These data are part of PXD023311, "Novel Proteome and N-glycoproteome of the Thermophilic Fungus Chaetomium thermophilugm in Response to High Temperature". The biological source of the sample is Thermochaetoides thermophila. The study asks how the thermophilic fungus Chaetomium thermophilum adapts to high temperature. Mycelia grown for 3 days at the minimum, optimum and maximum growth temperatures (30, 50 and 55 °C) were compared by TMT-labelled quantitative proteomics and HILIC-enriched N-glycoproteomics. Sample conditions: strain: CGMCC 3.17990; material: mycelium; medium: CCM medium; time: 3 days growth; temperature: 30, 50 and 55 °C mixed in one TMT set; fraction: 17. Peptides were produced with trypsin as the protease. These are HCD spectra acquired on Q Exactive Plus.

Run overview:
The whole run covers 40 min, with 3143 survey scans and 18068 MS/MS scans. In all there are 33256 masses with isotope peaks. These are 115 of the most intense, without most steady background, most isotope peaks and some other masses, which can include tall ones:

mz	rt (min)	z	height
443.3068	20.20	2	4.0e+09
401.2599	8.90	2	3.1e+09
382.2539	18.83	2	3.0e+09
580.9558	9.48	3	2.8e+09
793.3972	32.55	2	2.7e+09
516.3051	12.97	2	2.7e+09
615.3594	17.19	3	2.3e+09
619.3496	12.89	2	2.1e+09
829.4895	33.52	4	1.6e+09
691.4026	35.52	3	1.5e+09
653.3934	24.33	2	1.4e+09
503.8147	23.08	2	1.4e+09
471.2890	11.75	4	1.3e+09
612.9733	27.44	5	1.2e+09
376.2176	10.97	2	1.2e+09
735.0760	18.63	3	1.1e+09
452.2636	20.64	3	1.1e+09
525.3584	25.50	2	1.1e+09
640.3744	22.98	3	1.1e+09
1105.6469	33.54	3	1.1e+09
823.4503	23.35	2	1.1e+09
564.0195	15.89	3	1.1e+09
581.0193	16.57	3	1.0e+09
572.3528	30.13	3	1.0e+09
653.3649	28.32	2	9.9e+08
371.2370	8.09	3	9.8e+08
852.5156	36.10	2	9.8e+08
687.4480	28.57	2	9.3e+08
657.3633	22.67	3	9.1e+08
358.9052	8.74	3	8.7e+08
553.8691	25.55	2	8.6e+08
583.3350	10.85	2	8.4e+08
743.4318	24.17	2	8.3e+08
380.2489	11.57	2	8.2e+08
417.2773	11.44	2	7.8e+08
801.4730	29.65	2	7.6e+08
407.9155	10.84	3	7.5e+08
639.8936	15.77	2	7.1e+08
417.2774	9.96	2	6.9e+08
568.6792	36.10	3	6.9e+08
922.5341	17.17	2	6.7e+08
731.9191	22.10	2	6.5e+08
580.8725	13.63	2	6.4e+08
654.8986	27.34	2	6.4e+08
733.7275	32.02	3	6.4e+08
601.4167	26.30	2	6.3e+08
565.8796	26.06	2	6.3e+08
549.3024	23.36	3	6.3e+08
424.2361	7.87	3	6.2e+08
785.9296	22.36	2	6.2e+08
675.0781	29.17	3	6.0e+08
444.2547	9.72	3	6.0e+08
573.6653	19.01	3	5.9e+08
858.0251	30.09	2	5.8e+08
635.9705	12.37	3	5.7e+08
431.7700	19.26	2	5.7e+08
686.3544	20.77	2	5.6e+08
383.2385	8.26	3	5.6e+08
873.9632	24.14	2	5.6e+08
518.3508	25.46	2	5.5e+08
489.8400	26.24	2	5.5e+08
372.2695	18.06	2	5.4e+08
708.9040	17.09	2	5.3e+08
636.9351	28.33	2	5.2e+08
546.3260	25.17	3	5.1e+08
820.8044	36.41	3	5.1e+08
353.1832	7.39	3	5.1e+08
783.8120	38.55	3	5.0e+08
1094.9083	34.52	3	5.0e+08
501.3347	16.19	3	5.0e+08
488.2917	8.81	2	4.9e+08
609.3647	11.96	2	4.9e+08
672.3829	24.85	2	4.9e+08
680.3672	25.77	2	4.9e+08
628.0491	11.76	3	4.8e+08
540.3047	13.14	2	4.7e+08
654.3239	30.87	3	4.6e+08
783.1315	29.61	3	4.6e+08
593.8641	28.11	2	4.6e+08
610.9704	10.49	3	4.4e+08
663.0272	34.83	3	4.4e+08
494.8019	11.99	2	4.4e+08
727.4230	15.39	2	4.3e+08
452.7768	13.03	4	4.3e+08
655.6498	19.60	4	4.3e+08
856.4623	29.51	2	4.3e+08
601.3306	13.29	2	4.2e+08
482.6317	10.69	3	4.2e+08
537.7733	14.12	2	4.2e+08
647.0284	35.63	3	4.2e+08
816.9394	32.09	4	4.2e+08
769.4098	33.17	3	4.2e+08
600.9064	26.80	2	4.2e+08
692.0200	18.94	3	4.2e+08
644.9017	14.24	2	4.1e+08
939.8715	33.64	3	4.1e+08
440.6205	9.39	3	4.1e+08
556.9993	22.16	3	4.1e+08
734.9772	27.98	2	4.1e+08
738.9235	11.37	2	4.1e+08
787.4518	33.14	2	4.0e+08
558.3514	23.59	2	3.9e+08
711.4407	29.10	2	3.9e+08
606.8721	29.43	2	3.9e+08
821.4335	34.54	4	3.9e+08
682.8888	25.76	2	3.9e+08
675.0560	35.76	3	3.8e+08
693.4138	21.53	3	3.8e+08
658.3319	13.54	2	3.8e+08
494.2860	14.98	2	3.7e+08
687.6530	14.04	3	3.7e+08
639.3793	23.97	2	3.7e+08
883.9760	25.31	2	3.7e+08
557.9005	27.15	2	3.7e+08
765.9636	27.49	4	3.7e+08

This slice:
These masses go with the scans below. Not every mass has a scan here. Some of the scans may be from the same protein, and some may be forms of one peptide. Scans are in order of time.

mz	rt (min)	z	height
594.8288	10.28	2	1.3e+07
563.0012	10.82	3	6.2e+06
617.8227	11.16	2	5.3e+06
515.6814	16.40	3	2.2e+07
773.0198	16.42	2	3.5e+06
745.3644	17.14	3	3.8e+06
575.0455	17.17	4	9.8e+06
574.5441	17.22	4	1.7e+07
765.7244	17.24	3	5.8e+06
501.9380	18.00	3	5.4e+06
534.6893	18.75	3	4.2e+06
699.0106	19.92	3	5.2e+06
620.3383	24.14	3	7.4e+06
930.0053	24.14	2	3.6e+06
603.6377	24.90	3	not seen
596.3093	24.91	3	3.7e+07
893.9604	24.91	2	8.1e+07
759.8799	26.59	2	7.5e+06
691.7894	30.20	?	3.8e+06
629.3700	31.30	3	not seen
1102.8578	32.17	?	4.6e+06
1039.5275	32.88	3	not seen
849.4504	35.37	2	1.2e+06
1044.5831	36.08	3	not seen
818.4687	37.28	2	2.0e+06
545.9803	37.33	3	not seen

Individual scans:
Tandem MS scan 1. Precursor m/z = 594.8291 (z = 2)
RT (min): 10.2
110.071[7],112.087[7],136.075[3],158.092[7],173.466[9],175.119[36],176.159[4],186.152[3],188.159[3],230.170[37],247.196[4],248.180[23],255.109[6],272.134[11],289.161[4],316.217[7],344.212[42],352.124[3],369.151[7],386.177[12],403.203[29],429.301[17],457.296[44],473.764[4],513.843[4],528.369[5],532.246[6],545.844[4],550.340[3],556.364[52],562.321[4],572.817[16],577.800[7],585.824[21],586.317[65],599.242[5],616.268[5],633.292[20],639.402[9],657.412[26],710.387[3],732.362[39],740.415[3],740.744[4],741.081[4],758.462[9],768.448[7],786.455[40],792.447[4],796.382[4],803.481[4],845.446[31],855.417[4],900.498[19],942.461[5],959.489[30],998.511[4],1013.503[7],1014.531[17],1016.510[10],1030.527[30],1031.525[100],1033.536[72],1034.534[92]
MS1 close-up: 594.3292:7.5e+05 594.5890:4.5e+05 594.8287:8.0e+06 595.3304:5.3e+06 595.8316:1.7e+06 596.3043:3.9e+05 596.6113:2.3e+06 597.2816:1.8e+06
Assignment: (+229.16)-NIVTENNR
Match probability: 99%
Next best: none
From: ABC transporter domain-containing protein (CTHT_0043490, G0S8U8, Chaetomium thermophilum)
Interpreted peaks:
m/z 586.317: p-NH3^2
m/z 556.364: b3
m/z 457.296: b2
m/z 344.212: b1
m/z 786.455: b5
m/z 732.362: y6
m/z 230.170: intact tag
m/z 175.119: y1
m/z 845.446: y7
m/z 403.203: y3
m/z 657.412: b4
m/z 585.824: p-H2O^2
m/z 633.292: y5
m/z 900.498: b6
m/z 429.301: a2
m/z 1014.531: b7
m/z 386.177: y3-NH3
m/z 272.134: y2-NH3
m/z 758.462: a5
m/z 639.402: b4-H2O
m/z 112.087: R-NH3 immonium
m/z 768.448: b5-H2O
m/z 316.217: a1
m/z 158.092: y1-NH3
m/z 532.246: y4
m/z 616.268: y5-NH3
m/z 528.369: a3
m/z 289.161: y2

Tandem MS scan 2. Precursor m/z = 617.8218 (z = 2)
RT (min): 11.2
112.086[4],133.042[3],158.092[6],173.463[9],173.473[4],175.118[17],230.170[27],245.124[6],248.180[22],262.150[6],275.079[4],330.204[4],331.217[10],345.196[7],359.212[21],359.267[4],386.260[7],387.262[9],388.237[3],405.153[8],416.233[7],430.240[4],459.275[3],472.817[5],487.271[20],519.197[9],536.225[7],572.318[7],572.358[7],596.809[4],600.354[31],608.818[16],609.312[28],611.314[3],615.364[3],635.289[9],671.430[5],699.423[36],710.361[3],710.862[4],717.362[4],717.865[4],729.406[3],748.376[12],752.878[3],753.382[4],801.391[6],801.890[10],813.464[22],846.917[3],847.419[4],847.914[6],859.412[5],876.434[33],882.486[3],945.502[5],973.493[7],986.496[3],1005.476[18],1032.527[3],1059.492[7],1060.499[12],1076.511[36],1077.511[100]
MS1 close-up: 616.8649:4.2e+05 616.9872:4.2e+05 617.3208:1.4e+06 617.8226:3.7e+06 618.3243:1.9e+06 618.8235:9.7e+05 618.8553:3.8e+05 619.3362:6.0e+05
Assignment: (+229.16)-EQLVNC(+57.02)SR
Match probability: 99%
Next best: none
From: Uncharacterized protein (CTHT_0033990, G0S631, Chaetomium thermophilum)
Interpreted peaks:
m/z 699.423: b4
m/z 876.434: y7
m/z 600.354: b3
m/z 609.312: p-NH3^2
m/z 230.170: intact tag
m/z 813.464: b5
m/z 359.212: b1
m/z 487.271: b2
m/z 175.118: y1
m/z 608.818: p-H2O^2
m/z 748.376: y6
m/z 331.217: a1
m/z 519.197: y4-NH3
m/z 635.289: y5
m/z 405.153: y3-NH3
m/z 973.493: b6
m/z 536.225: y4
m/z 572.358: a3
m/z 262.150: y2
m/z 245.124: y2-NH3
m/z 158.092: y1-NH3
m/z 945.502: a6
m/z 671.430: a4
m/z 859.412: y7-NH3
m/z 275.079: int NC(+57.02)
m/z 112.086: R-NH3 immonium
m/z 133.042: C(cam) immonium
m/z 459.275: a2

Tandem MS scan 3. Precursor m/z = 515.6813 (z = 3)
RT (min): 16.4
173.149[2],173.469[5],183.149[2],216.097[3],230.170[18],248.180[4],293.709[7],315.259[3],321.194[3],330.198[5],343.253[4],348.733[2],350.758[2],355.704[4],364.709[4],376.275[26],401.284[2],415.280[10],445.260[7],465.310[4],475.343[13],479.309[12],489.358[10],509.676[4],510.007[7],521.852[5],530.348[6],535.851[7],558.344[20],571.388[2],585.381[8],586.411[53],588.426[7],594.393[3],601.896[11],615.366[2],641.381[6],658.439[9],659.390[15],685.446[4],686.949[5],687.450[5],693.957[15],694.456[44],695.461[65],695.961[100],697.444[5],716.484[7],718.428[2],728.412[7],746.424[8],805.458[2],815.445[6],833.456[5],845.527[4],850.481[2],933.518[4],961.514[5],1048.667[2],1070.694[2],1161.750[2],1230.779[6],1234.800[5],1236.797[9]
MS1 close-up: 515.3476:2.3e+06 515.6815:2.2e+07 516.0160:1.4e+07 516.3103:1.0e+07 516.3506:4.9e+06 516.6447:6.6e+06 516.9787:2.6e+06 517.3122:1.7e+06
Assignment: (+229.16)-IK(+229.16)EQIVK(+229.16)
Match probability: 99%
Next best: none
From: Uncharacterized protein (CTHT_0042410, G0SAI5, Chaetomium thermophilum)
Interpreted peaks:
m/z 376.275: y1
m/z 230.170: intact tag
m/z 475.343: y2
m/z 479.309: b4^2
m/z 601.896: y6^2
m/z 415.280: b3^2
m/z 585.381: b6^2
m/z 716.484: y4
m/z 535.851: b5^2
m/z 510.007: p-NH3^3
m/z 588.426: y3
m/z 845.527: y5
m/z 343.253: b1
m/z 509.676: p-H2O^3
m/z 315.259: a1
m/z 350.758: b2^2
m/z 1070.694: b5

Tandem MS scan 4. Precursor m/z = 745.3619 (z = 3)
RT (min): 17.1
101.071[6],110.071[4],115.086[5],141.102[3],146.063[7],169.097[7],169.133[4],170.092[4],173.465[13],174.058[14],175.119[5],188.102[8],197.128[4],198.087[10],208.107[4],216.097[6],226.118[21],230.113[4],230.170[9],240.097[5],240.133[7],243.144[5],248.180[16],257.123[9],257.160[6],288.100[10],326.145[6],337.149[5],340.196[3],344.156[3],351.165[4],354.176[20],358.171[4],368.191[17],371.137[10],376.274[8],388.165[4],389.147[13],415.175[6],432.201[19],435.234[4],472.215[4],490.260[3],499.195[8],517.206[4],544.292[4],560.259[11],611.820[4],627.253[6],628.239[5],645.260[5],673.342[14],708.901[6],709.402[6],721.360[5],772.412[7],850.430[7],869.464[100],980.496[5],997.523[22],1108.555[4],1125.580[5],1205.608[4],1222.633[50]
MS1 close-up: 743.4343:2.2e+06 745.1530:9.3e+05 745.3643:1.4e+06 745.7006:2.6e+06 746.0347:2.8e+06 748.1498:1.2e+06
Assignment: (+42.01)-MNTQQPAAQPQQPVIQPC(+57.02)R
Match probability: 99%
Next best: none
From: Calcium/calmodulin dependent protein kinase-like protein (CTHT_0016150, G0S266, Chaetomium thermophilum)
Interpreted peaks:
m/z 869.464: y7
m/z 1222.633: y10
m/z 997.523: y8
m/z 226.118: int QP
m/z 354.176: int QQP
m/z 432.201: y3
m/z 368.191: int QPAA
m/z 673.342: y5
m/z 174.058: b1
m/z 389.147: b3
m/z 560.259: y4
m/z 198.087: int NT-H2O
m/z 371.137: b3-H2O
m/z 288.100: b2
m/z 257.123: int QQ
m/z 499.195: b4-H2O
m/z 188.102: int NT-CO
m/z 169.097: int PA
m/z 240.133: int PAA
m/z 146.063: a1
m/z 772.412: y6
m/z 326.145: int NTQ-H2O
m/z 216.097: int NT
m/z 627.253: b5-H2O
m/z 101.071: Q immonium
m/z 415.175: y3-NH3
m/z 980.496: y8-NH3
m/z 628.239: b5-NH3
m/z 175.119: y1
m/z 1125.580: y9
m/z 645.260: b5
m/z 358.171: int TQQ
m/z 1205.608: y10-NH3
m/z 611.820: y10^2
m/z 197.128: int PV
m/z 169.133: int PV-CO
m/z 230.113: int TQ
m/z 435.234: y7^2
m/z 472.215: int NTQQ
m/z 1108.555: y9-NH3
m/z 517.206: b4
m/z 344.156: int NTQ
m/z 141.102: int PA-CO

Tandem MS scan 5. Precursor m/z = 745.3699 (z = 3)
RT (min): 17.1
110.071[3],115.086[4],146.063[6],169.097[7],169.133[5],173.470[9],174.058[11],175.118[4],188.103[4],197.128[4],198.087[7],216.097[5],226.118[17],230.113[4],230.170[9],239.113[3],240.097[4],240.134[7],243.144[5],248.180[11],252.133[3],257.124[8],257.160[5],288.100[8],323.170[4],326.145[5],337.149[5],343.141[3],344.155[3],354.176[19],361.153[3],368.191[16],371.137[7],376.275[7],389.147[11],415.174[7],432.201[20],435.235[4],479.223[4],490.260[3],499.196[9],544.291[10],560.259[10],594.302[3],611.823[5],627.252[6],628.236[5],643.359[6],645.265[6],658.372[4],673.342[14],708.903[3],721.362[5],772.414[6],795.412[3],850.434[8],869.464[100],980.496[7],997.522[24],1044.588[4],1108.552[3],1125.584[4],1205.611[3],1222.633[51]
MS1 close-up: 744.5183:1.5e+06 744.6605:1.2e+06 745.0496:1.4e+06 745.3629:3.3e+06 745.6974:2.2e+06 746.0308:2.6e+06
The same precursor as scan 4 and at about the same time. The peaks in common include that scan's y5, y6, y7, y7^2, y8, y9, y10 and y10^2.
Assignment: (+42.01)-MNTQQPAAQPQQPVIQPC(+57.02)R
Match probability: 90%
Next best: none
From: Calcium/calmodulin dependent protein kinase-like protein (CTHT_0016150, G0S266, Chaetomium thermophilum)
Interpreted peaks:
m/z 869.464: y7
m/z 1222.633: y10
m/z 997.522: y8
m/z 432.201: y3
m/z 354.176: int QQP
m/z 226.118: int QP
m/z 368.191: int QPAA
m/z 673.342: y5
m/z 389.147: b3
m/z 174.058: b1
m/z 560.259: y4
m/z 499.196: b4-H2O
m/z 288.100: b2
m/z 257.124: int QQ
m/z 240.134: int PAA
m/z 415.174: y3-NH3
m/z 198.087: int NT-H2O
m/z 371.137: b3-H2O
m/z 169.097: int PA
m/z 980.496: y8-NH3
m/z 627.252: b5-H2O
m/z 146.063: a1
m/z 772.414: y6
m/z 645.265: b5
m/z 628.236: b5-NH3
m/z 169.133: int PV-CO
m/z 326.145: int NTQ-H2O
m/z 216.097: int NT
m/z 611.823: y10^2
m/z 175.118: y1
m/z 1125.584: y9
m/z 197.128: int PV
m/z 188.103: int NT-CO
m/z 435.235: y7^2
m/z 230.113: int TQ
m/z 1205.611: y10-NH3
m/z 1108.552: y9-NH3
m/z 344.155: int NTQ
m/z 795.412: y14^2
m/z 361.153: a3

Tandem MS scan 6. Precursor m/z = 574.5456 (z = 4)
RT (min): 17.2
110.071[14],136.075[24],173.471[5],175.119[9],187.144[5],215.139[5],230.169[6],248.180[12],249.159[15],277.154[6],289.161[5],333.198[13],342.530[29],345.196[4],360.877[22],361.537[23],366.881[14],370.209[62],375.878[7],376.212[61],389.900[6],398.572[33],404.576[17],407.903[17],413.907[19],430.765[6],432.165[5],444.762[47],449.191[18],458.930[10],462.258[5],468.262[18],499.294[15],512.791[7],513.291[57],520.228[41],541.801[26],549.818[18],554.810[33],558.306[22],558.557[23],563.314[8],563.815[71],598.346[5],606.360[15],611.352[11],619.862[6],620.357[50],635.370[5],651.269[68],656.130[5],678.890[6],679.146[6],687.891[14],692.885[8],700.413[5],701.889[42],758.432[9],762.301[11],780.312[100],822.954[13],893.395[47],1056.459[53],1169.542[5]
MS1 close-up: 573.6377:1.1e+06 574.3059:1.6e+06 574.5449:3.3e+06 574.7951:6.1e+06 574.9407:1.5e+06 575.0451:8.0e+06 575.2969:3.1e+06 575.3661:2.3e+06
Assignment: (+229.16)-DGK(+229.16)EHTIYIEMAC(+57.02)NR
Match probability: 99%
Next best: none
From: Alpha-mannosidase (CTHT_0067100, G0SGP6, Chaetomium thermophilum)
Interpreted peaks:
m/z 780.312: y6
m/z 563.815: b6^2
m/z 651.269: y5
m/z 376.212: b6^3
m/z 513.291: b5^2
m/z 1056.459: y8
m/z 620.357: b7^2
m/z 893.395: y7
m/z 444.762: b4^2
m/z 701.889: b8^2
m/z 520.228: y4
m/z 554.810: b6-H2O^2
m/z 342.530: b5^3
m/z 136.075: Y immonium
m/z 413.907: b7^3
m/z 449.191: y3
m/z 468.262: b8^3
m/z 249.159: int IY-CO
m/z 110.071: H immonium
m/z 822.954: b10^2
m/z 762.301: y6-H2O
m/z 611.352: b7-H2O^2
m/z 175.119: y1
m/z 758.432: b9^2
m/z 692.885: b8-H2O^2
m/z 230.169: intact tag
m/z 277.154: int IY
m/z 432.165: y3-NH3
m/z 215.139: int TI
m/z 289.161: y2
m/z 187.144: int TI-CO
m/z 1169.542: y9
m/z 345.196: b1

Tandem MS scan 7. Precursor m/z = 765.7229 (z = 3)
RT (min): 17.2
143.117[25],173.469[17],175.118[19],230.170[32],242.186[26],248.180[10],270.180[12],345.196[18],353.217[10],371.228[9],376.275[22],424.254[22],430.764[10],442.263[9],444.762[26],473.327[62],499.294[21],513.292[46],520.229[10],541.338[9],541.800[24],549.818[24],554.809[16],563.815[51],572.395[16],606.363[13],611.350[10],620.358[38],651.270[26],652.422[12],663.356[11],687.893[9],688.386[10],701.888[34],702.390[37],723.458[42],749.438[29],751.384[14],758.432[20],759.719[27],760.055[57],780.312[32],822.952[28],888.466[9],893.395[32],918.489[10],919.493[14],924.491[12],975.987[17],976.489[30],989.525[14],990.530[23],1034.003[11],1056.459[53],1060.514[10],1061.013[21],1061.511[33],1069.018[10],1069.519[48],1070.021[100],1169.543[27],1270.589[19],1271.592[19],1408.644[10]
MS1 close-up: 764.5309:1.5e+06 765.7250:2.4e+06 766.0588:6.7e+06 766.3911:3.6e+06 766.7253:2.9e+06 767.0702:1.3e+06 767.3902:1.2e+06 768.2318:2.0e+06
Same neutral mass as scan 6, at another charge and at about the same time. The peaks in common include scan 6's b10^2, y1, y4, y5, y6, y7, y8 and y9.
Assignment: (+229.16)-DGK(+229.16)EHTIYIEMAC(+57.02)NR
Match probability: 99%
Next best: none
From: Alpha-mannosidase (CTHT_0067100, G0SGP6, Chaetomium thermophilum)
Interpreted peaks:
m/z 760.055: p-NH3^3
m/z 1056.459: y8
m/z 563.815: b6^2
m/z 513.292: b5^2
m/z 620.358: b7^2
m/z 702.390: b8^2 M+1
m/z 701.888: b8^2
m/z 780.312: y6
m/z 893.395: y7
m/z 230.170: intact tag
m/z 976.489: y14^2 M+1
m/z 822.952: b10^2
m/z 759.719: p-H2O^3
m/z 1169.543: y9
m/z 444.762: b4^2
m/z 651.270: y5
m/z 758.432: b9^2
m/z 175.118: y1
m/z 1271.592: y10 M+1
m/z 1270.589: y10
m/z 345.196: b1
m/z 975.987: y14^2
m/z 554.809: b6-H2O^2
m/z 520.229: y4
m/z 611.350: b7-H2O^2
m/z 888.466: b11^2

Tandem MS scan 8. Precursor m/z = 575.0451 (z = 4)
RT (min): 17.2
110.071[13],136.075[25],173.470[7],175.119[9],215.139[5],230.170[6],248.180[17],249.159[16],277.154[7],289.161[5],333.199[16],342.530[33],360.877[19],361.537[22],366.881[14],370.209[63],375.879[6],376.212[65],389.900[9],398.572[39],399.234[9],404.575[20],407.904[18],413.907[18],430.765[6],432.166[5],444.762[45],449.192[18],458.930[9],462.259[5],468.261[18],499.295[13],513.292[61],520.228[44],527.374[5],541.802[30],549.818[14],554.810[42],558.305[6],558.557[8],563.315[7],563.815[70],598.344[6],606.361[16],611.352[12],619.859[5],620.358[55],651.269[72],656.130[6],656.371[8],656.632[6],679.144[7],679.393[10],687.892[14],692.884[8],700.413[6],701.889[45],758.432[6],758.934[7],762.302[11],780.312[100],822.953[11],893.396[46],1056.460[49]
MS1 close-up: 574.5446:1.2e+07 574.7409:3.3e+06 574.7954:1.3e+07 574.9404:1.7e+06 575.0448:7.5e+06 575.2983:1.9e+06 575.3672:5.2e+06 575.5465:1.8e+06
Assignment: (+229.16)-DGK(+229.16)EHTIYIEMAC(+57.02)NR as its M+2 isotope
Match probability: 99%
Next best: none
From: Alpha-mannosidase (CTHT_0067100, G0SGP6, Chaetomium thermophilum)
Interpreted peaks:
m/z 780.312: y6
m/z 651.269: y5
m/z 563.815: b6^2
m/z 376.212: b6^3
m/z 513.292: b5^2
m/z 620.358: b7^2
m/z 1056.460: y8
m/z 893.396: y7
m/z 701.889: b8^2
m/z 444.762: b4^2
m/z 520.228: y4
m/z 554.810: b6-H2O^2
m/z 342.530: b5^3
m/z 136.075: Y immonium
m/z 449.192: y3
m/z 413.907: b7^3
m/z 468.261: b8^3
m/z 249.159: int IY-CO
m/z 110.071: H immonium
m/z 611.352: b7-H2O^2
m/z 822.953: b10^2
m/z 762.302: y6-H2O
m/z 175.119: y1
m/z 692.884: b8-H2O^2
m/z 758.934: b9^2 M+1
m/z 277.154: int IY
m/z 758.432: b9^2
m/z 230.170: intact tag
m/z 215.139: int TI
m/z 432.166: y3-NH3
m/z 289.161: y2

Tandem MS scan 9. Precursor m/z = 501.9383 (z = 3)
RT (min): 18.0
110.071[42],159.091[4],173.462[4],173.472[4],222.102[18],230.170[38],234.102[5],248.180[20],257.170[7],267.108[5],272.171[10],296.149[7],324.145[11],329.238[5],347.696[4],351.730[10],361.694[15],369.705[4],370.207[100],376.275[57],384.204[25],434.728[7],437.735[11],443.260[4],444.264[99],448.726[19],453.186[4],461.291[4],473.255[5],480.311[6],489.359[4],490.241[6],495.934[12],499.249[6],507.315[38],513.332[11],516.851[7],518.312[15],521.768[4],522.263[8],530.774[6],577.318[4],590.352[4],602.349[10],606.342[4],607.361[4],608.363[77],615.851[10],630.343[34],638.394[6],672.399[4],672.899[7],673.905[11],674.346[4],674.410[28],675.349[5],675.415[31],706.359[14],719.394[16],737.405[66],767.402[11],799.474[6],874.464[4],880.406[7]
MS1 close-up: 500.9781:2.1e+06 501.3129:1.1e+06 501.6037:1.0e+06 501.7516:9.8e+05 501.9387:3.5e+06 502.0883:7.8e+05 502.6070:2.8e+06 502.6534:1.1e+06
Assignment: (+229.16)-VDWHETMK(+229.16)
Match probability: 99%
Next best: none
From: Alpha-mannosidase (CTHT_0067100, G0SGP6, Chaetomium thermophilum)
Interpreted peaks:
m/z 444.264: b2
m/z 608.363: y3
m/z 737.405: y4
m/z 376.275: y1
m/z 110.071: H immonium
m/z 230.170: intact tag
m/z 507.315: y2
m/z 630.343: b3
m/z 384.204: b4^2
m/z 448.726: b5^2
m/z 719.394: y4-H2O
m/z 495.934: p-H2O^3
m/z 437.735: y5^2
m/z 324.145: int WH
m/z 767.402: b4
m/z 602.349: a3
m/z 522.263: y6-NH3^2
m/z 296.149: int WH-CO
m/z 530.774: y6^2
m/z 499.249: b6^2
m/z 490.241: b6-H2O^2
m/z 267.108: int HE
m/z 329.238: b1
m/z 453.186: int WHE
m/z 521.768: y6-H2O^2
m/z 590.352: y3-H2O
m/z 874.464: y5
m/z 159.091: W immonium

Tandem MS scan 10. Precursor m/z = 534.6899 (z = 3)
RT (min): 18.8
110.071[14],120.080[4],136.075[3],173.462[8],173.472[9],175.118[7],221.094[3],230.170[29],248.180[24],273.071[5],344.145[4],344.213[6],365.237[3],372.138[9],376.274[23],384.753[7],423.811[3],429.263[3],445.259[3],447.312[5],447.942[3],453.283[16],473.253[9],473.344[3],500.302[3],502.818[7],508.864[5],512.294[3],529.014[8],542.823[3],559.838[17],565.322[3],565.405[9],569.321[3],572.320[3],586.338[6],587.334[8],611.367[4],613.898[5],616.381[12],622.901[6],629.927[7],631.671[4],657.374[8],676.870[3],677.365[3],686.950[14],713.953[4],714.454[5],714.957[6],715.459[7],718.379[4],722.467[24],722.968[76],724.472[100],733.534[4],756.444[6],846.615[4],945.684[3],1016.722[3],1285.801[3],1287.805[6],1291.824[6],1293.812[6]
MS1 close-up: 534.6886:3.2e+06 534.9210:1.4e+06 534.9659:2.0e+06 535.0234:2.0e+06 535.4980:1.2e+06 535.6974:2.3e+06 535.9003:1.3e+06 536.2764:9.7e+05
Assignment: (+229.16)-NEIAVLK(+229.16)K(+229.16)
Match probability: 99%
Next best: none
From: Calcium/calmodulin dependent protein kinase-like protein (CTHT_0016150, G0S266, Chaetomium thermophilum)
Interpreted peaks:
m/z 230.170: intact tag
m/z 376.274: y1
m/z 565.405: y6^2
m/z 473.253: b2
m/z 657.374: b4
m/z 529.014: p-NH3^3
m/z 629.927: y7^2
m/z 586.338: b3
m/z 756.444: b5
m/z 344.213: b1
m/z 508.864: y5^2
m/z 613.898: b7^2
m/z 846.615: y3
m/z 733.534: y2
m/z 1016.722: y5
m/z 445.259: a2
m/z 473.344: y4^2
m/z 945.684: y4
m/z 423.811: y3^2

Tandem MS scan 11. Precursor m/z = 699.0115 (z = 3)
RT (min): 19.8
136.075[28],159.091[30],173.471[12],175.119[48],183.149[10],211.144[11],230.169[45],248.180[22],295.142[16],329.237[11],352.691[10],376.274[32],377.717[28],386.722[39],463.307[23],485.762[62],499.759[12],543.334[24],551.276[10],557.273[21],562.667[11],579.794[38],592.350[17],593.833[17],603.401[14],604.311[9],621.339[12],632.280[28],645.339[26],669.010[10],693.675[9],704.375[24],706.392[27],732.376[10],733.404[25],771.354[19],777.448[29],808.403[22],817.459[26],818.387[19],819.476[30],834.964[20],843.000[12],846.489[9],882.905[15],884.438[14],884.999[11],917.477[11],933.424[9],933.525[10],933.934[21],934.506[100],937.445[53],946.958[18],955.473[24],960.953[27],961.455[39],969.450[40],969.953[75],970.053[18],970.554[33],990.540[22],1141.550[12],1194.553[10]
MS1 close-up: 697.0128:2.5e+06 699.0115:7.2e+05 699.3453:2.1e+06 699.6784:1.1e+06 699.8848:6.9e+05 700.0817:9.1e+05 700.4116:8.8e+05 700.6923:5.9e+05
Assignment: (+229.16)-TEGGAYEWAIRPC(+57.02)AER
Match probability: 99%
Next best: none
From: Importin N-terminal domain-containing protein (CTHT_0058700, G0SCX4, Chaetomium thermophilum)
Interpreted peaks:
m/z 937.445: b7
m/z 175.119: y1
m/z 230.169: intact tag
m/z 961.455: b15^2 M+1
m/z 579.794: y9^2
m/z 159.091: W immonium
m/z 136.075: Y immonium
m/z 632.280: y5
m/z 960.953: b15^2
m/z 645.339: b5
m/z 955.473: y8-NH3
m/z 808.403: b6
m/z 818.387: y14^2
m/z 771.354: y6-NH3
m/z 882.905: y15^2
m/z 884.438: y7-NH3
m/z 1141.550: y9-NH3
m/z 1194.553: b9
m/z 732.376: b11^2

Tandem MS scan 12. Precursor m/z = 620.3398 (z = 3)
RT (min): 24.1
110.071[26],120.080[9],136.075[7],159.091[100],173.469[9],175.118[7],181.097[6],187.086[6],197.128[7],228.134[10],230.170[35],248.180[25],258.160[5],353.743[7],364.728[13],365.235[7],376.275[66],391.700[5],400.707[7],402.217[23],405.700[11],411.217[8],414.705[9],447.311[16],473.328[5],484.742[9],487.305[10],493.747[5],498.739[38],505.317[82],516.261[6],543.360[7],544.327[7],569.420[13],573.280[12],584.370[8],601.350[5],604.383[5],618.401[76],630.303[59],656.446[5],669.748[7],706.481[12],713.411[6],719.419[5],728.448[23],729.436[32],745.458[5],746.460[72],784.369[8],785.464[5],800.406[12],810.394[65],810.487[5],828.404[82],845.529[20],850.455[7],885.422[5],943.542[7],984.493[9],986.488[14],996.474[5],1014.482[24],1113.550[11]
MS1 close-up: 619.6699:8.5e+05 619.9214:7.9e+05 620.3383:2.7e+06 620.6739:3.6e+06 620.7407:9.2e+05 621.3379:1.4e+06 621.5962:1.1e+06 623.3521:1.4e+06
Assignment: (+229.16)-GDGGGGPTWVQIEK(+229.16)
Match probability: 99%
Next best: none
From: Alpha-mannosidase (CTHT_0067100, G0SGP6, Chaetomium thermophilum)
Interpreted peaks:
m/z 159.091: W immonium
m/z 828.404: b8
m/z 505.317: y2
m/z 618.401: y3
m/z 746.460: y4
m/z 376.275: y1
m/z 810.394: b8-H2O
m/z 630.303: b6
m/z 230.170: intact tag
m/z 729.436: y4-NH3
m/z 1014.482: b9
m/z 402.217: b2
m/z 728.448: y4-H2O
m/z 845.529: y5
m/z 986.488: a9
m/z 364.728: y4-H2O^2
m/z 573.280: b5
m/z 800.406: a8
m/z 1113.550: b10
m/z 487.305: y2-H2O
m/z 228.134: int VQ
m/z 516.261: b4
m/z 996.474: b9-H2O

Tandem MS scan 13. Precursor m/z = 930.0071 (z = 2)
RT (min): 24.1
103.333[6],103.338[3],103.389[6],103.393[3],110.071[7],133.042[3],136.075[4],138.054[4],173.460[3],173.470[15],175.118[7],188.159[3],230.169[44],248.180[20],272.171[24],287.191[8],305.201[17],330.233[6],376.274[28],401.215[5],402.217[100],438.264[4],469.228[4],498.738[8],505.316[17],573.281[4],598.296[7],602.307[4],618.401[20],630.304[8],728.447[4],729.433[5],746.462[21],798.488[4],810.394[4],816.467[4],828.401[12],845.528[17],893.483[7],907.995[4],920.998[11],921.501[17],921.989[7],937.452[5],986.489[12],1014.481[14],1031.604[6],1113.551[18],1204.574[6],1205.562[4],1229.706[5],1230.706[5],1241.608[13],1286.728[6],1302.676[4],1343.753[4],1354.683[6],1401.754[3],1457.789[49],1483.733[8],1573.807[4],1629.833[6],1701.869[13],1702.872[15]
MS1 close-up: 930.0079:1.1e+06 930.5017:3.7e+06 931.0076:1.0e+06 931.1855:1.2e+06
Same neutral mass as scan 12, at another charge and at about the same time. The peaks in common include scan 12's b8, b9, b10, y1, y2, y3, y4 and y5.
Assignment: (+229.16)-GDGGGGPTWVQIEK(+229.16)
Match probability: 99%
Next best: none
From: Alpha-mannosidase (CTHT_0067100, G0SGP6, Chaetomium thermophilum)
Interpreted peaks:
m/z 402.217: b2
m/z 1457.789: y12
m/z 230.169: intact tag
m/z 376.274: y1
m/z 746.462: y4
m/z 618.401: y3
m/z 1113.551: b10
m/z 845.528: y5
m/z 921.501: p-H2O^2 M+1
m/z 505.316: y2
m/z 1014.481: b9
m/z 1241.608: b11
m/z 828.401: b8
m/z 986.489: a9
m/z 920.998: p-H2O^2
m/z 287.191: b1
m/z 630.304: b6
m/z 1483.733: b13
m/z 1286.728: y9
m/z 1031.604: y6
m/z 1354.683: b12
m/z 1230.706: y8 M+1
m/z 729.433: y4-NH3
m/z 1229.706: y8
m/z 728.447: y4-H2O
m/z 810.394: b8-H2O
m/z 1343.753: y10
m/z 573.281: b5
m/z 602.307: a6

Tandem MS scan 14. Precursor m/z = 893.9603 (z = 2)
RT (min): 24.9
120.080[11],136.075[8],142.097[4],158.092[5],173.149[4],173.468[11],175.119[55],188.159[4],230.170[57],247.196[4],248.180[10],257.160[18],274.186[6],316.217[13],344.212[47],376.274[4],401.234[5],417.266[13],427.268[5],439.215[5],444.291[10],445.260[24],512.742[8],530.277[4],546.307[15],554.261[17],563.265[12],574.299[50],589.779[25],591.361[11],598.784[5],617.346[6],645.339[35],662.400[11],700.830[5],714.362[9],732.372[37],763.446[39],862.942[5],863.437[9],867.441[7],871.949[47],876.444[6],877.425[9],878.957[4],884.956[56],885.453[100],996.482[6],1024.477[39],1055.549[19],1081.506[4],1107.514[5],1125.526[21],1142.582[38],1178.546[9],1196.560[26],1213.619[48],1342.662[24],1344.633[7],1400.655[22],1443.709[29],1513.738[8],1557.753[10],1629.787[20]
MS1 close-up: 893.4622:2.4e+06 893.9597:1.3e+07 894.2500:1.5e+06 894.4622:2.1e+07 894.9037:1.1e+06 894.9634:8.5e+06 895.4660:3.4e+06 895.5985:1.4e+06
Assignment: (+229.16)-NTEASYETAFGIVR
Match probability: 99%
Next best: none
From: Alpha-mannosidase (CTHT_0067100, G0SGP6, Chaetomium thermophilum)
Interpreted peaks:
m/z 885.453: p-NH3^2
m/z 230.170: intact tag
m/z 884.956: p-H2O^2
m/z 175.119: y1
m/z 574.299: b3
m/z 1213.619: y11
m/z 344.212: b1
m/z 763.446: y7
m/z 1024.477: b7
m/z 1142.582: y10
m/z 732.372: b5
m/z 645.339: b4
m/z 1443.709: y13
m/z 1196.560: b9
m/z 445.260: b2
m/z 1342.662: y12
m/z 1400.655: b11
m/z 1125.526: b8
m/z 1055.549: y9
m/z 257.160: y2-NH3
m/z 546.307: a3
m/z 316.217: a1
m/z 417.266: a2
m/z 662.400: y6
m/z 120.080: F immonium
m/z 591.361: y5
m/z 444.291: y4
m/z 1178.546: b9-H2O
m/z 714.362: b5-H2O
m/z 877.425: b6-H2O
m/z 136.075: Y immonium
m/z 1513.738: b12
m/z 274.186: y2
m/z 996.482: a7
m/z 617.346: a4
m/z 1107.514: b8-H2O
m/z 158.092: y1-NH3
m/z 427.268: y4-NH3

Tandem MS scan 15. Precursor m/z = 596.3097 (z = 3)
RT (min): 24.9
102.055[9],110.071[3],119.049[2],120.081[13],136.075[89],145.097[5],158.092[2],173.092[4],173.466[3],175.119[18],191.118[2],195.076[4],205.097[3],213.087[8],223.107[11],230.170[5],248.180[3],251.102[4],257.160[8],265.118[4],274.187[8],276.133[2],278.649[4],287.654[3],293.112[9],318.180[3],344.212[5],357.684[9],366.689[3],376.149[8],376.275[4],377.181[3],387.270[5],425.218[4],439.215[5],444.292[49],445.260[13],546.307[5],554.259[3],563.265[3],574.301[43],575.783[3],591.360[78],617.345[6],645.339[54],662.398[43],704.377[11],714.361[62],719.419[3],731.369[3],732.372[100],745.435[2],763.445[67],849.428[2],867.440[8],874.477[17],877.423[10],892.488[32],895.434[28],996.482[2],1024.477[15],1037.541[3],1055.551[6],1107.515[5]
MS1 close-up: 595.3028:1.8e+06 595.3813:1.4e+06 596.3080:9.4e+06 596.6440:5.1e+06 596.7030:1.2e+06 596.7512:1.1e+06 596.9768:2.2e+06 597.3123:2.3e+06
Same neutral mass as scan 14, in a different charge state and at about the same time. The peaks in common include scan 14's b7, y1, y2, y4, y5, y6, y7 and y9.
Assignment: (+229.16)-NTEASYETAFGIVR
Match probability: 99%
Next best: none
From: Alpha-mannosidase (CTHT_0067100, G0SGP6, Chaetomium thermophilum)
Interpreted peaks:
m/z 732.372: b5
m/z 136.075: Y immonium
m/z 591.360: y5
m/z 763.445: y7
m/z 714.361: b5-H2O
m/z 645.339: b4
m/z 444.292: y4
m/z 574.301: b3
m/z 662.398: y6
m/z 892.488: y8
m/z 895.434: b6
m/z 175.119: y1
m/z 874.477: y8-H2O
m/z 1024.477: b7
m/z 120.081: F immonium
m/z 445.260: b2
m/z 223.107: int SY-CO
m/z 704.377: a5
m/z 877.423: b6-H2O
m/z 102.055: E immonium
m/z 293.112: int YE
m/z 257.160: y2-NH3
m/z 274.187: y2
m/z 867.440: a6
m/z 1055.551: y9
m/z 617.345: a4
m/z 344.212: b1
m/z 387.270: y3
m/z 546.307: a3
m/z 145.097: int TA-CO
m/z 230.170: intact tag
m/z 1107.515: b8-H2O
m/z 251.102: int SY
m/z 265.118: int YE-CO
m/z 173.092: int TA
m/z 1037.541: y9-H2O
m/z 318.180: int FGI
m/z 205.097: int FG
m/z 377.181: int TAFG
m/z 996.482: a7
m/z 158.092: y1-NH3
m/z 276.133: int AFG
m/z 745.435: y7-H2O

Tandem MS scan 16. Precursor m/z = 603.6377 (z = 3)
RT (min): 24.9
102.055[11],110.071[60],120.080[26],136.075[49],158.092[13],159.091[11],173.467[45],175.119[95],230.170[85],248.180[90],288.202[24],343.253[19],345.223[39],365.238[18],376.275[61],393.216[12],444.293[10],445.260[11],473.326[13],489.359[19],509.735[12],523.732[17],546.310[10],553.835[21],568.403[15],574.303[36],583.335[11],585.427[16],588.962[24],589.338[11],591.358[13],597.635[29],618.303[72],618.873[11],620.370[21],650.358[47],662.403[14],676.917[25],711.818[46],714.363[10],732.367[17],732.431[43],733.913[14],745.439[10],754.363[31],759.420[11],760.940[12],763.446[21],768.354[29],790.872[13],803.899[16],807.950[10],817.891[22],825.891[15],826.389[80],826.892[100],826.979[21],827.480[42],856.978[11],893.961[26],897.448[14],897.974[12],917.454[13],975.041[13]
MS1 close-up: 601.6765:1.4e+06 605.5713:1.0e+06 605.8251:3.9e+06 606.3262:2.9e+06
Relative to scan 15, the neutral mass is about 21.98 Da heavier. The peaks in common include scan 15's b2, b3, b5, y1, y4, y5, y6 and y7.
Assignment: (+229.16)-NTEASYETAFGIVR with a sodium ion in place of a proton (+21.982 Da); the site is not settled
Match probability: 90%
Next best: none
From: Alpha-mannosidase (CTHT_0067100, G0SGP6, Chaetomium thermophilum)
Interpreted peaks:
m/z 175.119: y1
m/z 230.170: intact tag
m/z 618.303: y11^2
m/z 136.075: Y immonium
m/z 574.303: b3
m/z 597.635: p-H2O^3
m/z 120.080: F immonium
m/z 763.446: y7
m/z 732.367: b5
m/z 662.403: y6
m/z 897.448: y8-NH3
m/z 158.092: y1-NH3
m/z 591.358: y5
m/z 102.055: E immonium
m/z 445.260: b2
m/z 745.439: y7-H2O
m/z 546.310: a3
m/z 444.293: y4
m/z 714.363: b5-H2O

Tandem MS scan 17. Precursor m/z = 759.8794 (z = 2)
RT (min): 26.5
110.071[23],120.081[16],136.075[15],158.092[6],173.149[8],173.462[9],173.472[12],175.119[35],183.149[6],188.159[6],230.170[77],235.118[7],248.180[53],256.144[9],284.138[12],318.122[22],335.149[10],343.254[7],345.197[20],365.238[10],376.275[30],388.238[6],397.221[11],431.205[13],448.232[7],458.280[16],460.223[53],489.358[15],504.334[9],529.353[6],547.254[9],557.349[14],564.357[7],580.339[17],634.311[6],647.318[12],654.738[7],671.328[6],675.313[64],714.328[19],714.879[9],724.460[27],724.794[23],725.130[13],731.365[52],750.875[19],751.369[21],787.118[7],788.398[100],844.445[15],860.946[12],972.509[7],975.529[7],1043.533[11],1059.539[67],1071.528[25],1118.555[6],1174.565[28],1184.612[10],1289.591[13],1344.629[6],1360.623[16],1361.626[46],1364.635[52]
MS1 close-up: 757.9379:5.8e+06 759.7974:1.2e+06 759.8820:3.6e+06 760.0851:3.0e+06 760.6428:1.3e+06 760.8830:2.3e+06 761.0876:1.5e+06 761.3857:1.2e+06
Assignment: (+229.16)-DDSQLPWLC(+57.02)R
Match probability: 99%
Next best: none
From: ABC transporter domain-containing protein (CTHT_0043490, G0S8U8, Chaetomium thermophilum)
Interpreted peaks:
m/z 788.398: b5
m/z 230.170: intact tag
m/z 1059.539: y8
m/z 675.313: b4
m/z 460.223: b2
m/z 731.365: y5
m/z 175.119: y1
m/z 1174.565: y9
m/z 1071.528: b7
m/z 318.122: y2-NH3
m/z 751.369: p-NH3^2
m/z 345.197: b1
m/z 750.875: p-H2O^2
m/z 844.445: y6
m/z 431.205: y3-NH3
m/z 284.138: int PW
m/z 647.318: a4
m/z 397.221: int LPW
m/z 1043.533: a7
m/z 335.149: y2
m/z 1184.612: b8
m/z 547.254: b3
m/z 256.144: int PW-CO
m/z 972.509: y7
m/z 448.232: y3
m/z 634.311: y4
m/z 158.092: y1-NH3

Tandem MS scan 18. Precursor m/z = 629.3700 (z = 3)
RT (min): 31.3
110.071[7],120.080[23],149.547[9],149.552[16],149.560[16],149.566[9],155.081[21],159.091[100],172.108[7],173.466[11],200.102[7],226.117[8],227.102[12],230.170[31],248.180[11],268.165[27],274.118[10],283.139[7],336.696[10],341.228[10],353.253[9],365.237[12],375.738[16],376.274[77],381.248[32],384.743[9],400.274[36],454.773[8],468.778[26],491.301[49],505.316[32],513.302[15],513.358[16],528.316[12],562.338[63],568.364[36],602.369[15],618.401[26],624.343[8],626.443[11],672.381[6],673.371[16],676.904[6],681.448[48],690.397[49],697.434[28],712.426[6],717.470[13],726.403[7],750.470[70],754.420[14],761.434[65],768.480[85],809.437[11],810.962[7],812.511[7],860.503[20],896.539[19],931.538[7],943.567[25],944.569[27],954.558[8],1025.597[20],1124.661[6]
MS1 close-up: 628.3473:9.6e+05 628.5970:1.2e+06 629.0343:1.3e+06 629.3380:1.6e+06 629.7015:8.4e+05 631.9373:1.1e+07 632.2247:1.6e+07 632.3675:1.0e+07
Assignment: (+229.16)-AVPAISWAVAQADK(+229.16) as its M+1 isotope
Match probability: 99%
Next best: none
From: Uncharacterized protein (CTHT_0033990, G0S631, Chaetomium thermophilum)
Interpreted peaks:
m/z 159.091: W immonium
m/z 768.480: b6
m/z 376.274: y1
m/z 750.470: b6-H2O
m/z 761.434: y5
m/z 562.338: y3
m/z 491.301: y2
m/z 690.397: y4
m/z 681.448: b5
m/z 568.364: b4
m/z 400.274: b2
m/z 381.248: int VPAI
m/z 230.170: intact tag
m/z 268.165: int VPA
m/z 1025.597: b8
m/z 860.503: y6
m/z 673.371: y4-NH3
m/z 336.696: y4-H2O^2
m/z 274.118: int SW
m/z 954.558: b7
m/z 931.538: y7
m/z 200.102: int AQ
m/z 172.108: int AQ-CO
m/z 1124.661: b9
m/z 672.381: y4-H2O

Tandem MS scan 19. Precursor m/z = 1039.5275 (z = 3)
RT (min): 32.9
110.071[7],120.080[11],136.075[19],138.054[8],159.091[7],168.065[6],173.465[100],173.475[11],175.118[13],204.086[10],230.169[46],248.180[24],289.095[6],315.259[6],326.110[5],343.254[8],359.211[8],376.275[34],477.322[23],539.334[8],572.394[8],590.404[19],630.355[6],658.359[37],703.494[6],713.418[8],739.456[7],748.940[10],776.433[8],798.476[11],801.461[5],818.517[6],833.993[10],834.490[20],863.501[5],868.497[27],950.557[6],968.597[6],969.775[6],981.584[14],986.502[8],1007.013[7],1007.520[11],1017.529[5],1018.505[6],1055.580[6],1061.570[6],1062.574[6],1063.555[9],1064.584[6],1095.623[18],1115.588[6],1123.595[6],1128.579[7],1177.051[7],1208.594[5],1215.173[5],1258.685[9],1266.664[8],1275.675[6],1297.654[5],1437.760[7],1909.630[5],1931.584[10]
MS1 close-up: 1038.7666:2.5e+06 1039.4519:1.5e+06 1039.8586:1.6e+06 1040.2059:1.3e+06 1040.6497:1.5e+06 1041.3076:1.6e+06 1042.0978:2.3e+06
Assignment: (+229.16)-ELGEPLLNYC(+57.02)QMATNSDMDIITK(+229.16) as its M+2 isotope
Match probability: 98%
Next best: none
From: Importin N-terminal domain-containing protein (CTHT_0058700, G0SCX4, Chaetomium thermophilum)
Interpreted peaks:
m/z 230.169: intact tag
m/z 658.359: b4
m/z 376.275: y1
m/z 868.497: b6
m/z 477.322: y2
m/z 590.404: y3
m/z 136.075: Y immonium
m/z 1095.623: b8
m/z 981.584: b7
m/z 1258.685: b9
m/z 359.211: b1
m/z 572.394: y3-H2O
m/z 1064.584: y7
m/z 818.517: y5
m/z 703.494: y4

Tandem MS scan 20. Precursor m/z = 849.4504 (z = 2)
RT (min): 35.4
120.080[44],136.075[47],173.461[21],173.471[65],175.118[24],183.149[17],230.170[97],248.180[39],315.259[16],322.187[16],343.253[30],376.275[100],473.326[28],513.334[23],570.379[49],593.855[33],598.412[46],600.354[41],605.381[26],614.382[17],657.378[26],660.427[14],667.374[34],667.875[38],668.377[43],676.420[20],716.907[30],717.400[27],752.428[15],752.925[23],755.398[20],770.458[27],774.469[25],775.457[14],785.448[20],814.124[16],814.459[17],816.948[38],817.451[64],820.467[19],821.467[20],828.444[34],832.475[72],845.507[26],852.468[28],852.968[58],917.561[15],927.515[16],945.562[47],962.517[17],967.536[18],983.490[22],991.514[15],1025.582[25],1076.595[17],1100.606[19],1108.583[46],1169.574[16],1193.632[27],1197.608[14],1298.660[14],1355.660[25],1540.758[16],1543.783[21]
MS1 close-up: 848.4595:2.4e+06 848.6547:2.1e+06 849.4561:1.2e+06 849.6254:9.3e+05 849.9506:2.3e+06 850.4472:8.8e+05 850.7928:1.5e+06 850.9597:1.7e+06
Assignment: (+229.16)-LWWTQGVFEFR
Match probability: 85%
Next best: none
From: Phosphatidylethanolamine N-methyltransferase (CTHT_0033810, G0S5W0, Chaetomium thermophilum)
Interpreted peaks:
m/z 230.170: intact tag
m/z 120.080: F immonium
m/z 343.253: b1
m/z 1355.660: y10
m/z 175.118: y1
m/z 983.490: y8
m/z 1100.606: b7
m/z 322.187: y2
m/z 1169.574: y9
m/z 315.259: a1

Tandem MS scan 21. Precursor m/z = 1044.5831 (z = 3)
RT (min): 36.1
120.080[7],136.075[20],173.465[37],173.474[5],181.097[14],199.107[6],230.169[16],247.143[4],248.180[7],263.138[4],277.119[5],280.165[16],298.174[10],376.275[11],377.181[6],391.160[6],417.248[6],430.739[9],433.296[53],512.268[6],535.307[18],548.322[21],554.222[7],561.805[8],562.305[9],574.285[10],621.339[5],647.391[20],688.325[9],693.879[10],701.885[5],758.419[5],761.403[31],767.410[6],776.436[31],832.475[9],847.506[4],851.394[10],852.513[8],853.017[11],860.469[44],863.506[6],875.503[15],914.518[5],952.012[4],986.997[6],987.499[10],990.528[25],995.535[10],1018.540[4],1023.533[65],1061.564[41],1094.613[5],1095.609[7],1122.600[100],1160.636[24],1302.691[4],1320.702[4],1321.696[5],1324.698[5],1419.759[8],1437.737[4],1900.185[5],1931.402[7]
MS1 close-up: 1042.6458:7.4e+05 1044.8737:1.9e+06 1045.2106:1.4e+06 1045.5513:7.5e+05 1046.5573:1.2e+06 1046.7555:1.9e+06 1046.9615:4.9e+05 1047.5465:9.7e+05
Assignment: no peptide assigned

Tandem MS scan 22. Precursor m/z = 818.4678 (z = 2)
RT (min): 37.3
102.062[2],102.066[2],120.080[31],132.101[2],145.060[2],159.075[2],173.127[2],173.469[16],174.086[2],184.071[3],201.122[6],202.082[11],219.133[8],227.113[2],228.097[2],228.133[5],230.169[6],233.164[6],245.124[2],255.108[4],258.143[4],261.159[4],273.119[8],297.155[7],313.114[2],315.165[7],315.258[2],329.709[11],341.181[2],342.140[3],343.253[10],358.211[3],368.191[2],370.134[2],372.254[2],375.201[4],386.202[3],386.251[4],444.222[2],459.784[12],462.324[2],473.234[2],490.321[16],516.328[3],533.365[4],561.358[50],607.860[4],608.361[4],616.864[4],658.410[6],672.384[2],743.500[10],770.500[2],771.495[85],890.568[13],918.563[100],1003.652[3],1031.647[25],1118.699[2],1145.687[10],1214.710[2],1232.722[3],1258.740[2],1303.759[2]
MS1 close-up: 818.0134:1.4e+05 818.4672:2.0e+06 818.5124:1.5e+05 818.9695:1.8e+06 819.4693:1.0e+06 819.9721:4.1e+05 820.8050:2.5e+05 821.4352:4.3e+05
Assignment: (+229.16)-LFAPIFINSAGGSL
Match probability: 99%
Next best: none
From: ABC transporter domain-containing protein (CTHT_0043490, G0S8U8, Chaetomium thermophilum)
Interpreted peaks:
m/z 918.563: b6
m/z 771.495: b5
m/z 561.358: b3
m/z 120.080: F immonium
m/z 1031.647: b7
m/z 490.321: b2
m/z 890.568: a6
m/z 202.082: int NS
m/z 743.500: a5
m/z 1145.687: b8
m/z 343.253: b1
m/z 273.119: int NSA
m/z 219.133: y2
m/z 315.165: y4-H2O
m/z 230.169: intact tag
m/z 658.410: b4
m/z 201.122: y2-H2O
m/z 233.164: int IF-CO
m/z 228.133: int IN
m/z 533.365: a3
m/z 255.108: int NSA-H2O
m/z 258.143: y3-H2O
m/z 261.159: int IF
m/z 375.201: int FIN
m/z 386.202: y5-H2O
m/z 358.211: int PIF
m/z 1232.722: b9
m/z 1003.652: a7
m/z 184.071: int NS-H2O
m/z 315.258: a1
m/z 132.101: y1
m/z 1214.710: b9-H2O
m/z 174.086: int NS-CO
m/z 145.060: int GS
m/z 159.075: int SA
m/z 462.324: a2
m/z 1303.759: b10
m/z 473.234: y6-H2O

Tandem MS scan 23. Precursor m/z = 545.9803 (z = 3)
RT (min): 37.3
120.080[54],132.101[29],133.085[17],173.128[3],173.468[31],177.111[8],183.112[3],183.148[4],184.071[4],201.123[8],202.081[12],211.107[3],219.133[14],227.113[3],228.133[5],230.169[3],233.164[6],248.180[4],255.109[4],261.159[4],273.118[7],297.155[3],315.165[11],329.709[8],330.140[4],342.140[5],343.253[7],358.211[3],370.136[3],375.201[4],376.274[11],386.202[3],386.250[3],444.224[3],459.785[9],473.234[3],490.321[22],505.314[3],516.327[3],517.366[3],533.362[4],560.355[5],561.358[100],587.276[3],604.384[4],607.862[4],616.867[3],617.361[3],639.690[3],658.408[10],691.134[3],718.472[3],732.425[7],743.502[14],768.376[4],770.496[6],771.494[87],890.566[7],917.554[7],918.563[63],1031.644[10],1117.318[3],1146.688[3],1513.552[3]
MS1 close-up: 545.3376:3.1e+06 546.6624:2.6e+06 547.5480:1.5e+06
Same neutral mass as scan 22, at another charge and at about the same time. Shared peaks include scan 22's b2, b3, b4, b5, b6, b7, y1 and y2.
Assignment: (+229.16)-LFAPIFINSAGGSL
Match probability: 99%
Next best: none
From: ABC transporter domain-containing protein (CTHT_0043490, G0S8U8, Chaetomium thermophilum)
Interpreted peaks:
m/z 561.358: b3
m/z 771.494: b5
m/z 918.563: b6
m/z 120.080: F immonium
m/z 132.101: y1
m/z 490.321: b2
m/z 219.133: y2
m/z 743.502: a5
m/z 202.081: int NS
m/z 315.165: y4-H2O
m/z 658.408: b4
m/z 1031.644: b7
m/z 201.123: y2-H2O
m/z 273.118: int NSA
m/z 890.566: a6
m/z 343.253: b1
m/z 233.164: int IF-CO
m/z 228.133: int IN
m/z 375.201: int FIN
m/z 255.109: int NSA-H2O
m/z 184.071: int NS-H2O
m/z 330.140: int NSAG
m/z 533.362: a3
m/z 261.159: int IF
m/z 230.169: intact tag
m/z 358.211: int PIF
m/z 386.202: y5-H2O
m/z 587.276: y7-H2O
m/z 473.234: y6-H2O

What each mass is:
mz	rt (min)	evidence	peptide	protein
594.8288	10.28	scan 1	(+229.16)-NIVTENNR	ABC transporter domain-containing protein (G0S8U8)
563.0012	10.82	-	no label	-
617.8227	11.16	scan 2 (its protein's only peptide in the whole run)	(+229.16)-EQLVNC(+57.02)SR	Uncharacterized protein (G0S631) (rests on one peptide)
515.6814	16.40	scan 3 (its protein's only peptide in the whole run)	(+229.16)-IK(+229.16)EQIVK(+229.16)	Uncharacterized protein (G0SAI5) (rests on one peptide)
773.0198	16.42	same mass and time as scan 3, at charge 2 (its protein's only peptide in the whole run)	(+229.16)-IK(+229.16)EQIVK(+229.16)	Uncharacterized protein (G0SAI5) (rests on one peptide)
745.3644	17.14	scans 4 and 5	(+42.01)-MNTQQPAAQPQQPVIQPC(+57.02)R	Calcium/calmodulin dependent protein kinase-like protein (G0S266)
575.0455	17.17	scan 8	(+229.16)-DGK(+229.16)EHTIYIEMAC(+57.02)NR as its M+2 isotope	Alpha-mannosidase (G0SGP6)
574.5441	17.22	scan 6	(+229.16)-DGK(+229.16)EHTIYIEMAC(+57.02)NR	Alpha-mannosidase (G0SGP6)
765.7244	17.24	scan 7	(+229.16)-DGK(+229.16)EHTIYIEMAC(+57.02)NR	Alpha-mannosidase (G0SGP6)
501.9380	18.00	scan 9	(+229.16)-VDWHETMK(+229.16)	Alpha-mannosidase (G0SGP6)
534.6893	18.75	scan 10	(+229.16)-NEIAVLK(+229.16)K(+229.16)	Calcium/calmodulin dependent protein kinase-like protein (G0S266)
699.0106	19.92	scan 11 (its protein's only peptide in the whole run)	(+229.16)-TEGGAYEWAIRPC(+57.02)AER	Importin N-terminal domain-containing protein (G0SCX4) (rests on one peptide)
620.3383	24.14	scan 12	(+229.16)-GDGGGGPTWVQIEK(+229.16)	Alpha-mannosidase (G0SGP6)
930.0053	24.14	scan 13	(+229.16)-GDGGGGPTWVQIEK(+229.16)	Alpha-mannosidase (G0SGP6)
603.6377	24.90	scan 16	(+229.16)-NTEASYETAFGIVR with a sodium ion in place of a proton (+21.982 Da) (unlocalised)	Alpha-mannosidase (G0SGP6)
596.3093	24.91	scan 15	(+229.16)-NTEASYETAFGIVR	Alpha-mannosidase (G0SGP6)
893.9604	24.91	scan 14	(+229.16)-NTEASYETAFGIVR	Alpha-mannosidase (G0SGP6)
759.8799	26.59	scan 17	(+229.16)-DDSQLPWLC(+57.02)R	ABC transporter domain-containing protein (G0S8U8)
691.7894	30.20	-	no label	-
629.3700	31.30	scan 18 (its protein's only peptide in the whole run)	(+229.16)-AVPAISWAVAQADK(+229.16) as its M+1 isotope	Uncharacterized protein (G0S631) (rests on one peptide)
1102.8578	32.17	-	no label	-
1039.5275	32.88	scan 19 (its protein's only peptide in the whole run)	(+229.16)-ELGEPLLNYC(+57.02)QMATNSDMDIITK(+229.16) as its M+2 isotope	Importin N-terminal domain-containing protein (G0SCX4) (rests on one peptide)
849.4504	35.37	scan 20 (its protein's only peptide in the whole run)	(+229.16)-LWWTQGVFEFR	Phosphatidylethanolamine N-methyltransferase (G0S5W0) (rests on one peptide)
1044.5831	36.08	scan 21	no label	-
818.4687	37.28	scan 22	(+229.16)-LFAPIFINSAGGSL	ABC transporter domain-containing protein (G0S8U8)
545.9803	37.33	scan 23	(+229.16)-LFAPIFINSAGGSL	ABC transporter domain-containing protein (G0S8U8)

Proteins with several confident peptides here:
- Scans 1, 17, 22 and 23: 3 peptides of ABC transporter domain-containing protein (CTHT_0043490, G0S8U8, Chaetomium thermophilum). These scans cover residues 119-128, 450-457 and 899-912 of its 1631 residues.
- Scans 2 and 18: 2 peptides of Uncharacterized protein (CTHT_0033990, G0S631, Chaetomium thermophilum). These scans cover residues 125-132 and 262-275 of its 451 residues.
- Scans 4, 5 and 10: 2 peptides of Calcium/calmodulin dependent protein kinase-like protein (CTHT_0016150, G0S266, Chaetomium thermophilum). These scans cover residues 1-19 and 65-72 of its 475 residues.
- Scans 6, 7, 8, 9, 12, 13, 14, 15 and 16: 4 peptides of Alpha-mannosidase (CTHT_0067100, G0SGP6, Chaetomium thermophilum). These scans cover residues 162-176, 494-507, 834-841 and 853-866 of its 1079 residues.
- Scans 11 and 19: 2 peptides of Importin N-terminal domain-containing protein (CTHT_0058700, G0SCX4, Chaetomium thermophilum). These scans cover residues 442-457 and 468-490 of its 1045 residues.